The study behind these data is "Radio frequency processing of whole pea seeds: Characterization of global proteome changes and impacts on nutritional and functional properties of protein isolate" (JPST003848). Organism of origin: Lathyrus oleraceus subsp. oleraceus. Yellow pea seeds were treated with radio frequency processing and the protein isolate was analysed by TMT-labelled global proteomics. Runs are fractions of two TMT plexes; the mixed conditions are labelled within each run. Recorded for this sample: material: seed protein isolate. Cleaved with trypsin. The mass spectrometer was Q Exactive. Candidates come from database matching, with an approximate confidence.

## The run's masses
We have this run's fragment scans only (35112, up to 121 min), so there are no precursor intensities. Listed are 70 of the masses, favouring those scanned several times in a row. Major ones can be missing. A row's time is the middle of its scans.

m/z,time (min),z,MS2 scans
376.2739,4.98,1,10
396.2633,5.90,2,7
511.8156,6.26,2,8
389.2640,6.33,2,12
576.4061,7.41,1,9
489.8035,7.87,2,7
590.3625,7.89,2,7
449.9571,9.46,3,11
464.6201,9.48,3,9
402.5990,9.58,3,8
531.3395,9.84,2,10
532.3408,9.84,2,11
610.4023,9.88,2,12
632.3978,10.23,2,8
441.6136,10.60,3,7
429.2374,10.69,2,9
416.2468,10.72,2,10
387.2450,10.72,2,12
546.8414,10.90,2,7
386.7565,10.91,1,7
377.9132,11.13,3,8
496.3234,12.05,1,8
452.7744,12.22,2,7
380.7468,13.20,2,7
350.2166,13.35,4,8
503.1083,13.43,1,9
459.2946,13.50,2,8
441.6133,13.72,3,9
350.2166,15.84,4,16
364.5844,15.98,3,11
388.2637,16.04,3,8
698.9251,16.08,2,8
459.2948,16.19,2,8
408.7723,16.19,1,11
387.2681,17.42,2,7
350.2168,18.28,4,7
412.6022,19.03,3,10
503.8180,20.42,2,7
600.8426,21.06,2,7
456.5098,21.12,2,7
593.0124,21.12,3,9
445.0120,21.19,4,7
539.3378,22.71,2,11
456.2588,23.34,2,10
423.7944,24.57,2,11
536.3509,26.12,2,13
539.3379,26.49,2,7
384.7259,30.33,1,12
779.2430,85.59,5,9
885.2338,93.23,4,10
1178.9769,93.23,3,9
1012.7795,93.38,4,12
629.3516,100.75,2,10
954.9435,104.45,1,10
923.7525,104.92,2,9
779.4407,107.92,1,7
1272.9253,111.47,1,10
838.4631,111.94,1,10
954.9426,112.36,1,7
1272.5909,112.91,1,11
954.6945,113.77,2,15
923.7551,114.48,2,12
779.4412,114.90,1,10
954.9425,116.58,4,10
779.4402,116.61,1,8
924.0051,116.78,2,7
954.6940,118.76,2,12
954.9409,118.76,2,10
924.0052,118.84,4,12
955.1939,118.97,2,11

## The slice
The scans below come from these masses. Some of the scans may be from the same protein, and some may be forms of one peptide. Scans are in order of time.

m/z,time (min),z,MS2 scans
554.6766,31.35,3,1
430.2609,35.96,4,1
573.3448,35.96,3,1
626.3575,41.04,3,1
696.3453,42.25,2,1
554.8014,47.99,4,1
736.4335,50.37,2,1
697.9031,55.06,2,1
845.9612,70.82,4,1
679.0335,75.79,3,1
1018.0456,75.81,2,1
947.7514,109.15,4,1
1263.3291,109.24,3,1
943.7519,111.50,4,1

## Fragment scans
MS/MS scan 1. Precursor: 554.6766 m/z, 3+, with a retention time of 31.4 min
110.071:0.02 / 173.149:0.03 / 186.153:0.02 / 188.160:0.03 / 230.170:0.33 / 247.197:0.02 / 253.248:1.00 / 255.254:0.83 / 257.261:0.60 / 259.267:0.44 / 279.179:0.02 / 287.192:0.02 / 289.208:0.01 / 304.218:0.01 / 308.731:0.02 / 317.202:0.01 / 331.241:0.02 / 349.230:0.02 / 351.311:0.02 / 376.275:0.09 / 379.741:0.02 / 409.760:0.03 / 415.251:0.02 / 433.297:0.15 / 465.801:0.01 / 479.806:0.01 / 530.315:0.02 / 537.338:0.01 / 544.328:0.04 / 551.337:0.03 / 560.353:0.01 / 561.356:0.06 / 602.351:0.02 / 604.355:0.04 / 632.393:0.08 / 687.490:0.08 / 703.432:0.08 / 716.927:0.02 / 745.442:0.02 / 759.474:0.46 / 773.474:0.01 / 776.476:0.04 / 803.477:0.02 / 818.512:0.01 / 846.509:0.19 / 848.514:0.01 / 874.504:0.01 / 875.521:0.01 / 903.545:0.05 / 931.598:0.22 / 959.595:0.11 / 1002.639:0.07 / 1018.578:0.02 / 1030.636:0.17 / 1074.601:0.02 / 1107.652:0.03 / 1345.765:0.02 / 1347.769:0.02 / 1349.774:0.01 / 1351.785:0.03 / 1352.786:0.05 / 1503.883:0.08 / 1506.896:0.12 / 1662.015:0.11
Proposed peptides:
  [+229.1629]-GK[+229.1629]DSIAAQGK[+229.1629], near certain
Identified fragments:
376.28  y1
433.30  y2
561.36  y3
632.39  y4
703.43  y5
903.55  y7
1018.58  y8
287.19  b1
759.47  b3
846.51  b4
959.60  b5
1030.64  b6
551.34  b7(2+)
544.33  y3-17
818.51  a4
931.60  a5
1002.64  a6
1662.02  p
230.17  tag ion

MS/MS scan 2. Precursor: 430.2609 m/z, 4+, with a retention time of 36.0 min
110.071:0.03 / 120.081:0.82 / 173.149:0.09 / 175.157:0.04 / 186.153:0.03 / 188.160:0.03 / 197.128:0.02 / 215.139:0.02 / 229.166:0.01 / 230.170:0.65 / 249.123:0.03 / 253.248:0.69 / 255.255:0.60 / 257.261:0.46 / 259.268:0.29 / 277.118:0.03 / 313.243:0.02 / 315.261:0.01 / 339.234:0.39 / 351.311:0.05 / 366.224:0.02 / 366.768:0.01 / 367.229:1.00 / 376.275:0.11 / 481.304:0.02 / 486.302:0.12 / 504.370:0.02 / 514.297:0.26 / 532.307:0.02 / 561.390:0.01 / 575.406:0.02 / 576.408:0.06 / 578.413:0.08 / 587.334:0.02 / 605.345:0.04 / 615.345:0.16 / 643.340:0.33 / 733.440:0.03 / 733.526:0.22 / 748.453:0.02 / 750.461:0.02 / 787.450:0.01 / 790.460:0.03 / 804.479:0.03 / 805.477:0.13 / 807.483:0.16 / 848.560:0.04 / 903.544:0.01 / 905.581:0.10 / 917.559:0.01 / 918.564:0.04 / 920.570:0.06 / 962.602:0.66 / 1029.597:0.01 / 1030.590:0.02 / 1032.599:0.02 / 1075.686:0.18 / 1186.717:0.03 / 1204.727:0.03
Proposed peptides:
  [+229.1629]-HFEIGGDK[+229.1629]K[+229.1629], near certain
Identified fragments:
376.28  y1
733.53  y2
848.56  y3
905.58  y4
962.60  y5
1075.69  y6
1204.73  y7
367.23  b1
514.30  b2
643.34  b3
1186.72  y7-18
339.23  a1
486.30  a2
615.35  a3
249.12  int(FE-28)
277.12  int(FE)
587.33  int(GGDK[+229.1629])
110.07  Imm-H
120.08  Imm-F
230.17  tag ion

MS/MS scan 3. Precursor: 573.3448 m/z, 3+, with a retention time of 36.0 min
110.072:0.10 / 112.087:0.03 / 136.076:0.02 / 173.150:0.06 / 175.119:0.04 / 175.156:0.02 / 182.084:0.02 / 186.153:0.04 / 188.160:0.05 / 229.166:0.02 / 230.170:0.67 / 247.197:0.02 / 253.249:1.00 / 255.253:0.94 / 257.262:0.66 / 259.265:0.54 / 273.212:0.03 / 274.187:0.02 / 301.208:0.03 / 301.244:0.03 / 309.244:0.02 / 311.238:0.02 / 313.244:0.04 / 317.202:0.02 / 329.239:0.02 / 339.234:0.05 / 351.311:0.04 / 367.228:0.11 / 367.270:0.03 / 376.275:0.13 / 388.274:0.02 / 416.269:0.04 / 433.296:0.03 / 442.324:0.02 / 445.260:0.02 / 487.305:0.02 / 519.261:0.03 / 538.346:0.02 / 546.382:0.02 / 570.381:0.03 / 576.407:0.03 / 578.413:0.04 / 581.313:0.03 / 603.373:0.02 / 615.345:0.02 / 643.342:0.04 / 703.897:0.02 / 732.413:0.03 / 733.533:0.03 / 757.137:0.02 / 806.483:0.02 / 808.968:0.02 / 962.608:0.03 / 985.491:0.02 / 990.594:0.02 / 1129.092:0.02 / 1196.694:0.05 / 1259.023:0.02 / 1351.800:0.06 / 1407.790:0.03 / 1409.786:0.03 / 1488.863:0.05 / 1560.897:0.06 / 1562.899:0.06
The same neutral mass as scan 2, in a different charge state and at about the same time. The peaks in common include scan 2's b1, b3, y1, y2 and y5.
Proposed peptides:
  [+229.1629]-HFEIGGDK[+229.1629]K[+229.1629], very likely
Identified fragments:
376.28  y1
733.53  y2
367.27  y2(2+)
962.61  y5
538.35  y6(2+)
1351.80  y8
367.23  b1
643.34  b3
985.49  b7
416.27  y3-17(2+)
339.23  a1
615.35  a3
110.07  Imm-H
230.17  tag ion

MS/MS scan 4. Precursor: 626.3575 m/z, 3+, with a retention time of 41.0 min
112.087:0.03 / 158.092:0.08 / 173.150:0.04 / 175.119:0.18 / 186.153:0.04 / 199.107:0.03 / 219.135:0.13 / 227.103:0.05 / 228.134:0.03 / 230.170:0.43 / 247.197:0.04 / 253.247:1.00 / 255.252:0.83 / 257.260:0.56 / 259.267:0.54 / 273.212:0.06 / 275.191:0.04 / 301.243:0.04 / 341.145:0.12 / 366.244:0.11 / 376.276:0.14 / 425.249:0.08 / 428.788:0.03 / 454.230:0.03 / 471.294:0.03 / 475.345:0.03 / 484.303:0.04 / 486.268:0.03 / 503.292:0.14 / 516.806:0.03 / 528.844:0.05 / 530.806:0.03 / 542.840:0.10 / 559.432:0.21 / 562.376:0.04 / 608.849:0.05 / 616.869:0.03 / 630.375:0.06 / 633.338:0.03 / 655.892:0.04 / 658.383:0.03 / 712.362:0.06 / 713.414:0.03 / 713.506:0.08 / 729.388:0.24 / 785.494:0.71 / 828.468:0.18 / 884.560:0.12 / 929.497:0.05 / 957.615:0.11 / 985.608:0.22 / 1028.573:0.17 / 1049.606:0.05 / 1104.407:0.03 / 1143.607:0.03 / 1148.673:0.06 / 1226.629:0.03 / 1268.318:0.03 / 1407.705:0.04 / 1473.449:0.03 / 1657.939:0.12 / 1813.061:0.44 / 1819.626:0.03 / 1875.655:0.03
Proposed peptides:
  [+229.1629]-K[+229.1629]M[+15.9949]DVTVPENLTR, near certain
Identified fragments:
175.12  y1
503.29  y4
729.39  y6
929.50  y8
1028.57  y9
1143.61  y10
425.25  b3(2+)
1049.61  b5
1148.67  b6
158.09  y1-17
486.27  y4-17
712.36  y6-17
1226.63  y11-64
785.49  b3-64
884.56  b4-64
985.61  b5-64
559.43  a1
112.09  Imm-R-17
230.17  tag ion

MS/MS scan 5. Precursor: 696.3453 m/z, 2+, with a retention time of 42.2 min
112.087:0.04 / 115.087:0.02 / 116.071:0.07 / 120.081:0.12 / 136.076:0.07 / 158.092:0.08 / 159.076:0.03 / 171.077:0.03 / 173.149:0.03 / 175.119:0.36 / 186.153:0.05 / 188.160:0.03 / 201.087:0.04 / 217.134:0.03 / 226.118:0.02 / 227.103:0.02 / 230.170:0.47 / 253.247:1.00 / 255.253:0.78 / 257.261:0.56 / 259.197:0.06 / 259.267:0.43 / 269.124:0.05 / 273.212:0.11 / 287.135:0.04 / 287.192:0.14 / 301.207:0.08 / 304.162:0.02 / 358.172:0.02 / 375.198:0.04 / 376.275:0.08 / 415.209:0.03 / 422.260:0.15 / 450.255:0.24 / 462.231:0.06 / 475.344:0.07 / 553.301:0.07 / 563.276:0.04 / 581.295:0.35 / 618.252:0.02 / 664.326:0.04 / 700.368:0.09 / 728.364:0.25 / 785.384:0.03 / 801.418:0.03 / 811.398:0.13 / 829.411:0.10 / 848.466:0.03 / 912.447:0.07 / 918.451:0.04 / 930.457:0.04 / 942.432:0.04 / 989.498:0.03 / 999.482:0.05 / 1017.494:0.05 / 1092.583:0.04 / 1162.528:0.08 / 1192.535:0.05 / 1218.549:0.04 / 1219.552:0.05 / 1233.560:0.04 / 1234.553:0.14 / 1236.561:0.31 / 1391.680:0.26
Proposed peptides:
  [+229.1629]-GYMFTTSAER, near certain
Identified fragments:
175.12  y1
304.16  y2
375.20  y3
462.23  y4
563.28  y5
664.33  y6
811.40  y7
942.43  y8
287.19  b1
450.26  b2
581.30  b3
728.36  b4
829.41  b5
930.46  b6
1017.49  b7
158.09  y1-17
287.14  y2-17
358.17  y3-17
912.45  b6-18
999.48  b7-18
259.20  a1
422.26  a2
553.30  a3
700.37  a4
801.42  a5
989.50  a7
1391.68  p
112.09  Imm-R-17
120.08  Imm-F
136.08  Imm-Y
230.17  tag ion

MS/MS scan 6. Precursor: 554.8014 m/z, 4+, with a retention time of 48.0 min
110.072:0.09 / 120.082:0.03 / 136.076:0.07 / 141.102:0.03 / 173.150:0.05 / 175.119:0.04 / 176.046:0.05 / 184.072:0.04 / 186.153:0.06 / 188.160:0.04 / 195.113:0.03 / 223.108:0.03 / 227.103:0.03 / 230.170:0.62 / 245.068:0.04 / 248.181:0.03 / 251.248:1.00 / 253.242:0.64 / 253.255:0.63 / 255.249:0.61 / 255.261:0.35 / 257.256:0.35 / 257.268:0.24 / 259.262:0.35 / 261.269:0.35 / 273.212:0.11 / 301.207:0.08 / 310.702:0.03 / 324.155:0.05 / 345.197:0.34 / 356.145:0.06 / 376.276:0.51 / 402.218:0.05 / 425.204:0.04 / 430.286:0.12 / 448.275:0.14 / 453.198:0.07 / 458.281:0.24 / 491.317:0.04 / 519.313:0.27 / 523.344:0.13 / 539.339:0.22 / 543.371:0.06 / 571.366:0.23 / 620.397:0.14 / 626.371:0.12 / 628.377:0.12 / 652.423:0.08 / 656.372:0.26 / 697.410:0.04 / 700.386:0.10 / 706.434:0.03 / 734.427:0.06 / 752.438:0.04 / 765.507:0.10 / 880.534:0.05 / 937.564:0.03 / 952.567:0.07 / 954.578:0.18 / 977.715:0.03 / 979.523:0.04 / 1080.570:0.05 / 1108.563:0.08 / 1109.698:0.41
Proposed peptides:
  [+229.1629]-AFAHPPEELNSPASYK[+229.1629], near certain
Identified fragments:
376.28  y1
539.34  y2
626.37  y3
697.41  y4
301.21  b1
448.28  b2
519.31  b3
656.37  b4
979.52  b7
1108.56  b8
273.21  a1
491.32  a3
628.38  a4
1080.57  a8
110.07  Imm-H
120.08  Imm-F
136.08  Imm-Y
230.17  tag ion

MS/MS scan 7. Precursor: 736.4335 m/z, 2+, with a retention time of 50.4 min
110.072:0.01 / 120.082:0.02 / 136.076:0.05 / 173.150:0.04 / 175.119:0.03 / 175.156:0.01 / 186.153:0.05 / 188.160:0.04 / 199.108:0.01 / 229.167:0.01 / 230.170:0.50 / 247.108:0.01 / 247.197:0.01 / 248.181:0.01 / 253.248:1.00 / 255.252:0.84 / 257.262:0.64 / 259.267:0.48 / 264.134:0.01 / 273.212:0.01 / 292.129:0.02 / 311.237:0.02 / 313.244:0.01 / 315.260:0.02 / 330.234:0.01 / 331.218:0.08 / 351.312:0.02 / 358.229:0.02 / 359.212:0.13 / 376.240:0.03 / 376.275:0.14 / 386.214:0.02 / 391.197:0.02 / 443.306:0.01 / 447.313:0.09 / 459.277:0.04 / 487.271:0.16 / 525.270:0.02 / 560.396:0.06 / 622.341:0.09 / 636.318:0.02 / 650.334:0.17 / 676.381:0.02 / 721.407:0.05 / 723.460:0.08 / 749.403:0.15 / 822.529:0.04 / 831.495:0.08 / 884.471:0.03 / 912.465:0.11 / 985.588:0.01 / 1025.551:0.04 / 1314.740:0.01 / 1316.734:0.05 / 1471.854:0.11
Proposed peptides:
  [+229.1629]-EQYVYLAK[+229.1629], near certain
Identified fragments:
376.28  y1
447.31  y2
560.40  y3
723.46  y4
822.53  y5
985.59  y6
359.21  b1
487.27  b2
650.33  b3
749.40  b4
912.47  b5
1025.55  b6
331.22  a1
459.28  a2
622.34  a3
721.41  a4
884.47  a5
1471.85  p
391.20  int(QYV)
136.08  Imm-Y
230.17  tag ion

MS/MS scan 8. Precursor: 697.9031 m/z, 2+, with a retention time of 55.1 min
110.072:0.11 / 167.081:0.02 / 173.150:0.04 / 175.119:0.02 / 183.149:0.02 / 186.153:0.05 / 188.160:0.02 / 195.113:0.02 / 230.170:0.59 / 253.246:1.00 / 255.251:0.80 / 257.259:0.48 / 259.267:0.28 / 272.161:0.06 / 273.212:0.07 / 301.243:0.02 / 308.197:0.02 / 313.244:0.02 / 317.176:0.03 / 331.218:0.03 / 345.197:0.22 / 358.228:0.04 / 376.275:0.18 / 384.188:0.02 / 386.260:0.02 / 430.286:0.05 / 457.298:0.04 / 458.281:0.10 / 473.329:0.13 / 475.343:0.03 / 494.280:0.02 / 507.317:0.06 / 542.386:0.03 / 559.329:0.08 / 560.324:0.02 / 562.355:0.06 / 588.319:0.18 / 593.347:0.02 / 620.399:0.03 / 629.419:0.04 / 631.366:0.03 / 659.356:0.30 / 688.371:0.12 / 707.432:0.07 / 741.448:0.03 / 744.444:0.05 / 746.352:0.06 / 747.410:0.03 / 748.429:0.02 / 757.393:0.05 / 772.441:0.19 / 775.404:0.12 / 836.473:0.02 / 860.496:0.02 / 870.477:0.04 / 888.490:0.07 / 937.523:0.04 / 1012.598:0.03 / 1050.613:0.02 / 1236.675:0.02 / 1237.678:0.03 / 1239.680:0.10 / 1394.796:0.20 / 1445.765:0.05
Proposed peptides:
  [+229.1629]-DLTESLMK[+229.1629], near certain
Identified fragments:
376.28  y1
507.32  y2
620.40  y3
707.43  y4
836.47  y5
937.52  y6
1050.61  y7
345.20  b1
458.28  b2
559.33  b3
688.37  b4
775.40  b5
888.49  b6
757.39  b5-18
870.48  b6-18
430.29  a2
747.41  a5
860.50  a6
1394.80  p
230.17  tag ion

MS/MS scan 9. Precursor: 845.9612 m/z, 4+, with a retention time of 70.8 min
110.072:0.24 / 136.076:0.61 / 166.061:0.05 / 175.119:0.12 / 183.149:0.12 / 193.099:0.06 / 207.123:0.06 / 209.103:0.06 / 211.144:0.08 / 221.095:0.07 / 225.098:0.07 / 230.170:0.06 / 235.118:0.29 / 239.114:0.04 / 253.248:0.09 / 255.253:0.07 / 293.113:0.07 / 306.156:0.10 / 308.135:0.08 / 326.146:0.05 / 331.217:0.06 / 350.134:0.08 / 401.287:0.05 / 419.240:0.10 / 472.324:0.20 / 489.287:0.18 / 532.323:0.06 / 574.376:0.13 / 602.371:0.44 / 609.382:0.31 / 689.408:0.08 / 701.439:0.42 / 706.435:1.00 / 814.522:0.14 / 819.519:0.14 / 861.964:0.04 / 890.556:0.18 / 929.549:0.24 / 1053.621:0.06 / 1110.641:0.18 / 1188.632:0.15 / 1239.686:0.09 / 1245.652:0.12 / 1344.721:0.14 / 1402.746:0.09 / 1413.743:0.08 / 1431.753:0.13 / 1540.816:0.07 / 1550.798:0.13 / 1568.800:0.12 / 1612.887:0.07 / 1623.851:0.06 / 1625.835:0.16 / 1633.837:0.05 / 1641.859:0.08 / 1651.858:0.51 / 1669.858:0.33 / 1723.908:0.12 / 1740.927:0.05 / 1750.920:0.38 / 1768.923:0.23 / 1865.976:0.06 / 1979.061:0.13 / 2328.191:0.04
Proposed peptides:
  [+229.1629]-TTGIVLDSGDGVSHTVPIYEGYALPHAILR, near certain
Identified fragments:
175.12  y1
401.29  y3
472.32  y4
609.38  y5
706.44  y6
819.52  y7
890.56  y8
1053.62  y9
1110.64  y10
1239.69  y11
1402.75  y12
1612.89  y14
331.22  b1
489.29  b3
602.37  b4
701.44  b5
814.52  b6
929.55  b7
1188.63  b10
1245.65  b11
1344.72  b12
1431.75  b13
1568.80  b14
1669.86  b15
1768.92  b16
1865.98  b17
1979.06  b18
2328.19  b21
689.41  y6-17
1413.74  b13-18
1550.80  b14-18
1651.86  b15-18
1750.92  b16-18
574.38  a4
1540.82  a14
1641.86  a15
1740.93  a16
183.15  int(PI-28)
207.12  int(PH-28)
209.10  int(HA)
211.14  int(PI)
225.10  int(SH)
235.12  int(PH)
239.11  int(HT)
293.11  int(YE)
306.16  int(PHA)
308.14  int(SHT-18)
326.15  int(SHT)
350.13  int(YEG)
419.24  int(ALPH)
532.32  int(PHAIL)
110.07  Imm-H
136.08  Imm-Y
230.17  tag ion

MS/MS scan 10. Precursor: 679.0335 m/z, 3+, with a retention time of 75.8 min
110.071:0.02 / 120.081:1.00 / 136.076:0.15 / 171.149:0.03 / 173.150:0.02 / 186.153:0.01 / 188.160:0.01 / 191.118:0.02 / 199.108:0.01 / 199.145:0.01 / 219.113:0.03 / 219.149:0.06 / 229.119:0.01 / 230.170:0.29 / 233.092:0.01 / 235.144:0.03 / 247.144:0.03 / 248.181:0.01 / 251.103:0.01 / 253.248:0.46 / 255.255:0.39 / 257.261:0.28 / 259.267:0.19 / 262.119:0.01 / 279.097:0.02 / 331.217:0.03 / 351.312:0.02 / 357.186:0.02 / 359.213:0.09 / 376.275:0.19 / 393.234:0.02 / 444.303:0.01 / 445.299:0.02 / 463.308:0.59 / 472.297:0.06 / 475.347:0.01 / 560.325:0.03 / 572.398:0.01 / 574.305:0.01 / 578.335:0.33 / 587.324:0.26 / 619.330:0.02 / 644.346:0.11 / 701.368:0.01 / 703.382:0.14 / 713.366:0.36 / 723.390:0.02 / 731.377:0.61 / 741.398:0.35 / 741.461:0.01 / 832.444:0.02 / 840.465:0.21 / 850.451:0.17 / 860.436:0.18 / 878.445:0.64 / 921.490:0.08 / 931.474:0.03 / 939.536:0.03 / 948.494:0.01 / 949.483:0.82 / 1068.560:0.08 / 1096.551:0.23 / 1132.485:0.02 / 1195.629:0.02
Proposed peptides:
  [+229.1629]-ELDGSFAFVVYDSK[+229.1629], near certain
Identified fragments:
376.28  y1
463.31  y2
578.34  y3
741.40  y4
840.47  y5
939.54  y6
359.21  b1
472.30  b2
587.32  b3
644.35  b4
731.38  b5
878.45  b6
949.48  b7
1096.55  b8
1195.63  b9
445.30  y2-18
560.33  y3-18
723.39  y4-18
713.37  b5-18
860.44  b6-18
931.47  b7-18
331.22  a1
444.30  a2
703.38  a5
850.45  a6
921.49  a7
1068.56  a8
171.15  int(VV-28)
191.12  int(FA-28)
199.15  int(VV)
219.11  int(FA)
219.15  int(FV-28)
229.12  int(LD)
247.14  int(FV)
251.10  int(YD-28)
279.10  int(YD)
120.08  Imm-F
136.08  Imm-Y
230.17  tag ion

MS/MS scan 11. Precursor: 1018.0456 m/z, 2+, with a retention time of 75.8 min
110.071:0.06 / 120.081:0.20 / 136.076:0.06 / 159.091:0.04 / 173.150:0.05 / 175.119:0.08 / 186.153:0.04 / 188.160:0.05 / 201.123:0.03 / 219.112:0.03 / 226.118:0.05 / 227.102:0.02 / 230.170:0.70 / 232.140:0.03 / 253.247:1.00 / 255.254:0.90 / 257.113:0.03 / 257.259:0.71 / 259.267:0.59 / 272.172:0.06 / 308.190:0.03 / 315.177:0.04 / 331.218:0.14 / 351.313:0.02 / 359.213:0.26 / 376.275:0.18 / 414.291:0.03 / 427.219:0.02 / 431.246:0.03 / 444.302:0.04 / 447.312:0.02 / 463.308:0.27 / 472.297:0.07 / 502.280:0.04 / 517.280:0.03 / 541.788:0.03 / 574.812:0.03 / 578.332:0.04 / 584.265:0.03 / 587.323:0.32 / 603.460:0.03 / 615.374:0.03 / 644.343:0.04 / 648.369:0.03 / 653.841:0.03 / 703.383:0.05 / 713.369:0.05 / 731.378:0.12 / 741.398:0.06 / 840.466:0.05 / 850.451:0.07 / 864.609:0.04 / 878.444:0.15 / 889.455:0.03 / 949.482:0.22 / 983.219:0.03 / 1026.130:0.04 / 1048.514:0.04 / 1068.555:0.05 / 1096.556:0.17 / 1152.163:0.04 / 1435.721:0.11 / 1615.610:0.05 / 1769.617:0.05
The same neutral mass as scan 10, in a different charge state and at about the same time. Recurring here: scan 10's b6, b7, b8, y1, y2, y3, y4 and y5.
Proposed peptides:
  [+229.1629]-ELDGSFAFVVYDSK[+229.1629], near certain
Identified fragments:
376.28  y1
463.31  y2
578.33  y3
741.40  y4
840.47  y5
359.21  b1
472.30  b2
587.32  b3
644.34  b4
731.38  b5
878.44  b6
949.48  b7
1096.56  b8
713.37  b5-18
331.22  a1
444.30  a2
703.38  a5
850.45  a6
1068.56  a8
120.08  Imm-F
136.08  Imm-Y
230.17  tag ion

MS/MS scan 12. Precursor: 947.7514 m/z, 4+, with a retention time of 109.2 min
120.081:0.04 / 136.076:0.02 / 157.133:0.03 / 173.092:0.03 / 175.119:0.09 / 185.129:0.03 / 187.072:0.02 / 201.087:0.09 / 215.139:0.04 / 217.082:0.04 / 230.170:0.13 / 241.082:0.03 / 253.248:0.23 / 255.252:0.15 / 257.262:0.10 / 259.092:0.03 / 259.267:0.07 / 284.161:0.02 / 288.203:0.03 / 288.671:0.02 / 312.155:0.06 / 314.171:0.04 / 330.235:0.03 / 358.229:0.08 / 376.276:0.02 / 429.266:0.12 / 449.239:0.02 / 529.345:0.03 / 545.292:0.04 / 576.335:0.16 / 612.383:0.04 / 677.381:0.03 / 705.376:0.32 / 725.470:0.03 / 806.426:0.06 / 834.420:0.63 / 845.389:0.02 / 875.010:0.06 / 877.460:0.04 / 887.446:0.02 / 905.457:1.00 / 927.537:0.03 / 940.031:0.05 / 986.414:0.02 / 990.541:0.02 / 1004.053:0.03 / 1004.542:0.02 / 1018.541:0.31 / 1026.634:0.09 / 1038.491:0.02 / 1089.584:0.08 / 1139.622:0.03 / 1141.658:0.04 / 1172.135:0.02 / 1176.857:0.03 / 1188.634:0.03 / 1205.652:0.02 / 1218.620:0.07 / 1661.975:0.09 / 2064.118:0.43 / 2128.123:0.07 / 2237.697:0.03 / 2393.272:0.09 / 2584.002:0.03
Proposed peptides:
  [+229.1629]-QAFEEAIAELDTLGEESYK[+229.1629]DSTLIM[+15.9949]QLLR, near certain
Identified fragments:
175.12  y1
288.20  y2
529.35  y4
1205.65  y10
2128.12  y16
358.23  b1
429.27  b2
576.34  b3
705.38  b4
834.42  b5
905.46  b6
1018.54  b7
1089.58  b8
1218.62  b9
612.38  y5-64
725.47  y6-64
1026.63  y9-64
1141.66  y10-64
1188.63  y10-17
1661.98  y12-64
2064.12  y16-64
2393.27  y19-64
887.45  b6-18
330.24  a1
677.38  a4
806.43  a5
877.46  a6
990.54  a7
157.13  int(AI-28)
173.09  int(EA-28)
185.13  int(AI)
187.07  int(GE)
201.09  int(EA)
215.14  int(TL)
217.08  int(DT)
241.08  int(EE-18)
259.09  int(EE)
314.17  int(EAI)
120.08  Imm-F
136.08  Imm-Y
230.17  tag ion

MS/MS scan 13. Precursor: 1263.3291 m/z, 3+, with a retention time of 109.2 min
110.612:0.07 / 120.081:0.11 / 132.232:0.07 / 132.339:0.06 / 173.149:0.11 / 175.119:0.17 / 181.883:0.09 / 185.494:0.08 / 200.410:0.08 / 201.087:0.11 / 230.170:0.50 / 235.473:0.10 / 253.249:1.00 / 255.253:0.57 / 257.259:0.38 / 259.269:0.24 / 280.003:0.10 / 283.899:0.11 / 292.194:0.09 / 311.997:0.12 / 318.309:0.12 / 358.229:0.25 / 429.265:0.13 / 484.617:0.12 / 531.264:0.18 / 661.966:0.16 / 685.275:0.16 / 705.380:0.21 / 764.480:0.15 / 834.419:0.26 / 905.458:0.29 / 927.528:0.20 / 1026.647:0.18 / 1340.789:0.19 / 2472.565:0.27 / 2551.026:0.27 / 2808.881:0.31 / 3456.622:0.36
Same neutral mass as scan 12, in a different charge state and at about the same time. Shared peaks include that scan's b1, b2, b4, b5, b6 and y1.
Proposed peptides:
  [+229.1629]-QAFEEAIAELDTLGEESYK[+229.1629]DSTLIM[+15.9949]QLLR, toss-up
Identified fragments:
175.12  y1
358.23  b1
429.27  b2
705.38  b4
834.42  b5
905.46  b6
120.08  Imm-F
230.17  tag ion

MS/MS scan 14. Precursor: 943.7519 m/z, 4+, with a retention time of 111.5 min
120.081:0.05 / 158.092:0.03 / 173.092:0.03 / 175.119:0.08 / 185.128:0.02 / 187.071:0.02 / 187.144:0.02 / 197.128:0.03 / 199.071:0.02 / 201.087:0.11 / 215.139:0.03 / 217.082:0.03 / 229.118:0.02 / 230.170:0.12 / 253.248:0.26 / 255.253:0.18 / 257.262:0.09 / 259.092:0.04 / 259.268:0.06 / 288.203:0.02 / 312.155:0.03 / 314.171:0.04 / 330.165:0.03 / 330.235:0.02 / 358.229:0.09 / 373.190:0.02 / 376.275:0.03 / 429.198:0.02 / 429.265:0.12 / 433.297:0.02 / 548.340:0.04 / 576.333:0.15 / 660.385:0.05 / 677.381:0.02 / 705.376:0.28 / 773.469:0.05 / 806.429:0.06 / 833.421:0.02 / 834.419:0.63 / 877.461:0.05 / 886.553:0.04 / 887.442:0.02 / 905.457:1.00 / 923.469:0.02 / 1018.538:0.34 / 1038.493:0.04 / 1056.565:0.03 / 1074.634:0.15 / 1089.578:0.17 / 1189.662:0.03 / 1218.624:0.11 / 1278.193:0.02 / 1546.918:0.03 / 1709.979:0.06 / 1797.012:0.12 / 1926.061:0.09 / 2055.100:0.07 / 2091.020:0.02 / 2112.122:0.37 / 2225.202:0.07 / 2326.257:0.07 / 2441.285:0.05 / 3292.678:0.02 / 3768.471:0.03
Relative to scan 12, this peptide measures about 16.00 Da lighter. Recurring here: that scan's b4, b5, b6, b7, b8, b9, y1 and y2. Shifted by that mass: that scan's y10 to 1189.66, y16 to 2112.12.
Proposed peptides:
  [+229.1629]-QAFEEAIAELDTLGEESYK[+229.1629]DSTLIMQLLR, near certain
Identified fragments:
175.12  y1
288.20  y2
660.39  y5
773.47  y6
886.55  y7
1074.63  y9
1189.66  y10
1546.92  y11
1709.98  y12
1797.01  y13
1926.06  y14
2055.10  y15
2112.12  y16
1056.57  y16(2+)
2225.20  y17
2326.26  y18
2441.29  y19
358.23  b1
429.27  b2
576.33  b3
705.38  b4
834.42  b5
905.46  b6
1018.54  b7
1089.58  b8
1218.62  b9
158.09  y1-17
887.44  b6-18
330.24  a1
548.34  a3
677.38  a4
806.43  a5
877.46  a6
173.09  int(EA-28)
185.13  int(AI)
187.07  int(GE)
187.14  int(TL-28)
197.13  int(TL-18)
199.07  int(DT-18)
201.09  int(EA)
215.14  int(TL)
217.08  int(DT)
229.12  int(LD)
259.09  int(EE)
312.16  int(LDT-18)
314.17  int(EAI)
330.17  int(LDT)
373.19  int(IMQ)
429.20  int(AELD)
120.08  Imm-F
230.17  tag ion

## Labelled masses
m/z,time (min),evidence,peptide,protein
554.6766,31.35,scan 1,[+229.1629]-GK[+229.1629]DSIAAQGK[+229.1629],40s ribosomal protein L44e (A0A9D4ZUE3)
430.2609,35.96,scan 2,[+229.1629]-HFEIGGDK[+229.1629]K[+229.1629],40s ribosomal protein L44e (A0A9D4ZUE3)
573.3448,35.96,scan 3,[+229.1629]-HFEIGGDK[+229.1629]K[+229.1629],40s ribosomal protein L44e (A0A9D4ZUE3)
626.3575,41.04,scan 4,[+229.1629]-K[+229.1629]M[+15.9949]DVTVPENLTR,14-3-3-like protein B (A0A9D5AG37)
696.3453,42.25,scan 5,[+229.1629]-GYMFTTSAER,Actin-1 (P30164)
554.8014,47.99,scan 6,[+229.1629]-AFAHPPEELNSPASYK[+229.1629],DUF3700 domain-containing protein (A0A9D4X0M3)
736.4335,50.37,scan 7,[+229.1629]-EQYVYLAK[+229.1629],14-3-3-like protein B (A0A9D5AG37)
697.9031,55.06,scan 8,[+229.1629]-DLTESLMK[+229.1629],Actin-1 (P30164)
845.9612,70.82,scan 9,[+229.1629]-TTGIVLDSGDGVSHTVPIYEGYALPHAILR,Actin-1 (P30164)
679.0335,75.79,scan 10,[+229.1629]-ELDGSFAFVVYDSK[+229.1629],DUF3700 domain-containing protein (A0A9D4X0M3)
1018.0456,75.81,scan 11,[+229.1629]-ELDGSFAFVVYDSK[+229.1629],DUF3700 domain-containing protein (A0A9D4X0M3)
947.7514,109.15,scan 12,[+229.1629]-QAFEEAIAELDTLGEESYK[+229.1629]DSTLIM[+15.9949]QLLR,14-3-3-like protein B (A0A9D5AG37)
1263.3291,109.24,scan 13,[+229.1629]-QAFEEAIAELDTLGEESYK[+229.1629]DSTLIM[+15.9949]QLLR (uncertain),"14-3-3-like protein B (A0A9D5AG37), if the peptide is right"
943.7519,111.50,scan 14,[+229.1629]-QAFEEAIAELDTLGEESYK[+229.1629]DSTLIMQLLR,14-3-3-like protein B (A0A9D5AG37)

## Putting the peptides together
- Scans 1, 2 and 3: 2 peptides of 40s ribosomal protein L44e (KIW84_072471, A0A9D4ZUE3). These scans cover residues 59-68 and 118-126 of its 133 residues.
- Scans 4, 7, 12 and 14: 3 peptides of 14-3-3-like protein B (KIW84_051569, A0A9D5AG37). These scans cover residues 12-31 and 219-247 of its 264 residues. Scan 13 may belong here too.
- Scans 5, 8 and 9: 3 peptides of Actin-1 (P30164). These scans cover residues 149-178, 185-192 and 198-207 of its 376 residues.
- Scans 6, 10 and 11: 2 peptides of DUF3700 domain-containing protein (KIW84_056873, A0A9D4X0M3). These scans cover residues 8-23 and 130-143 of its 254 residues.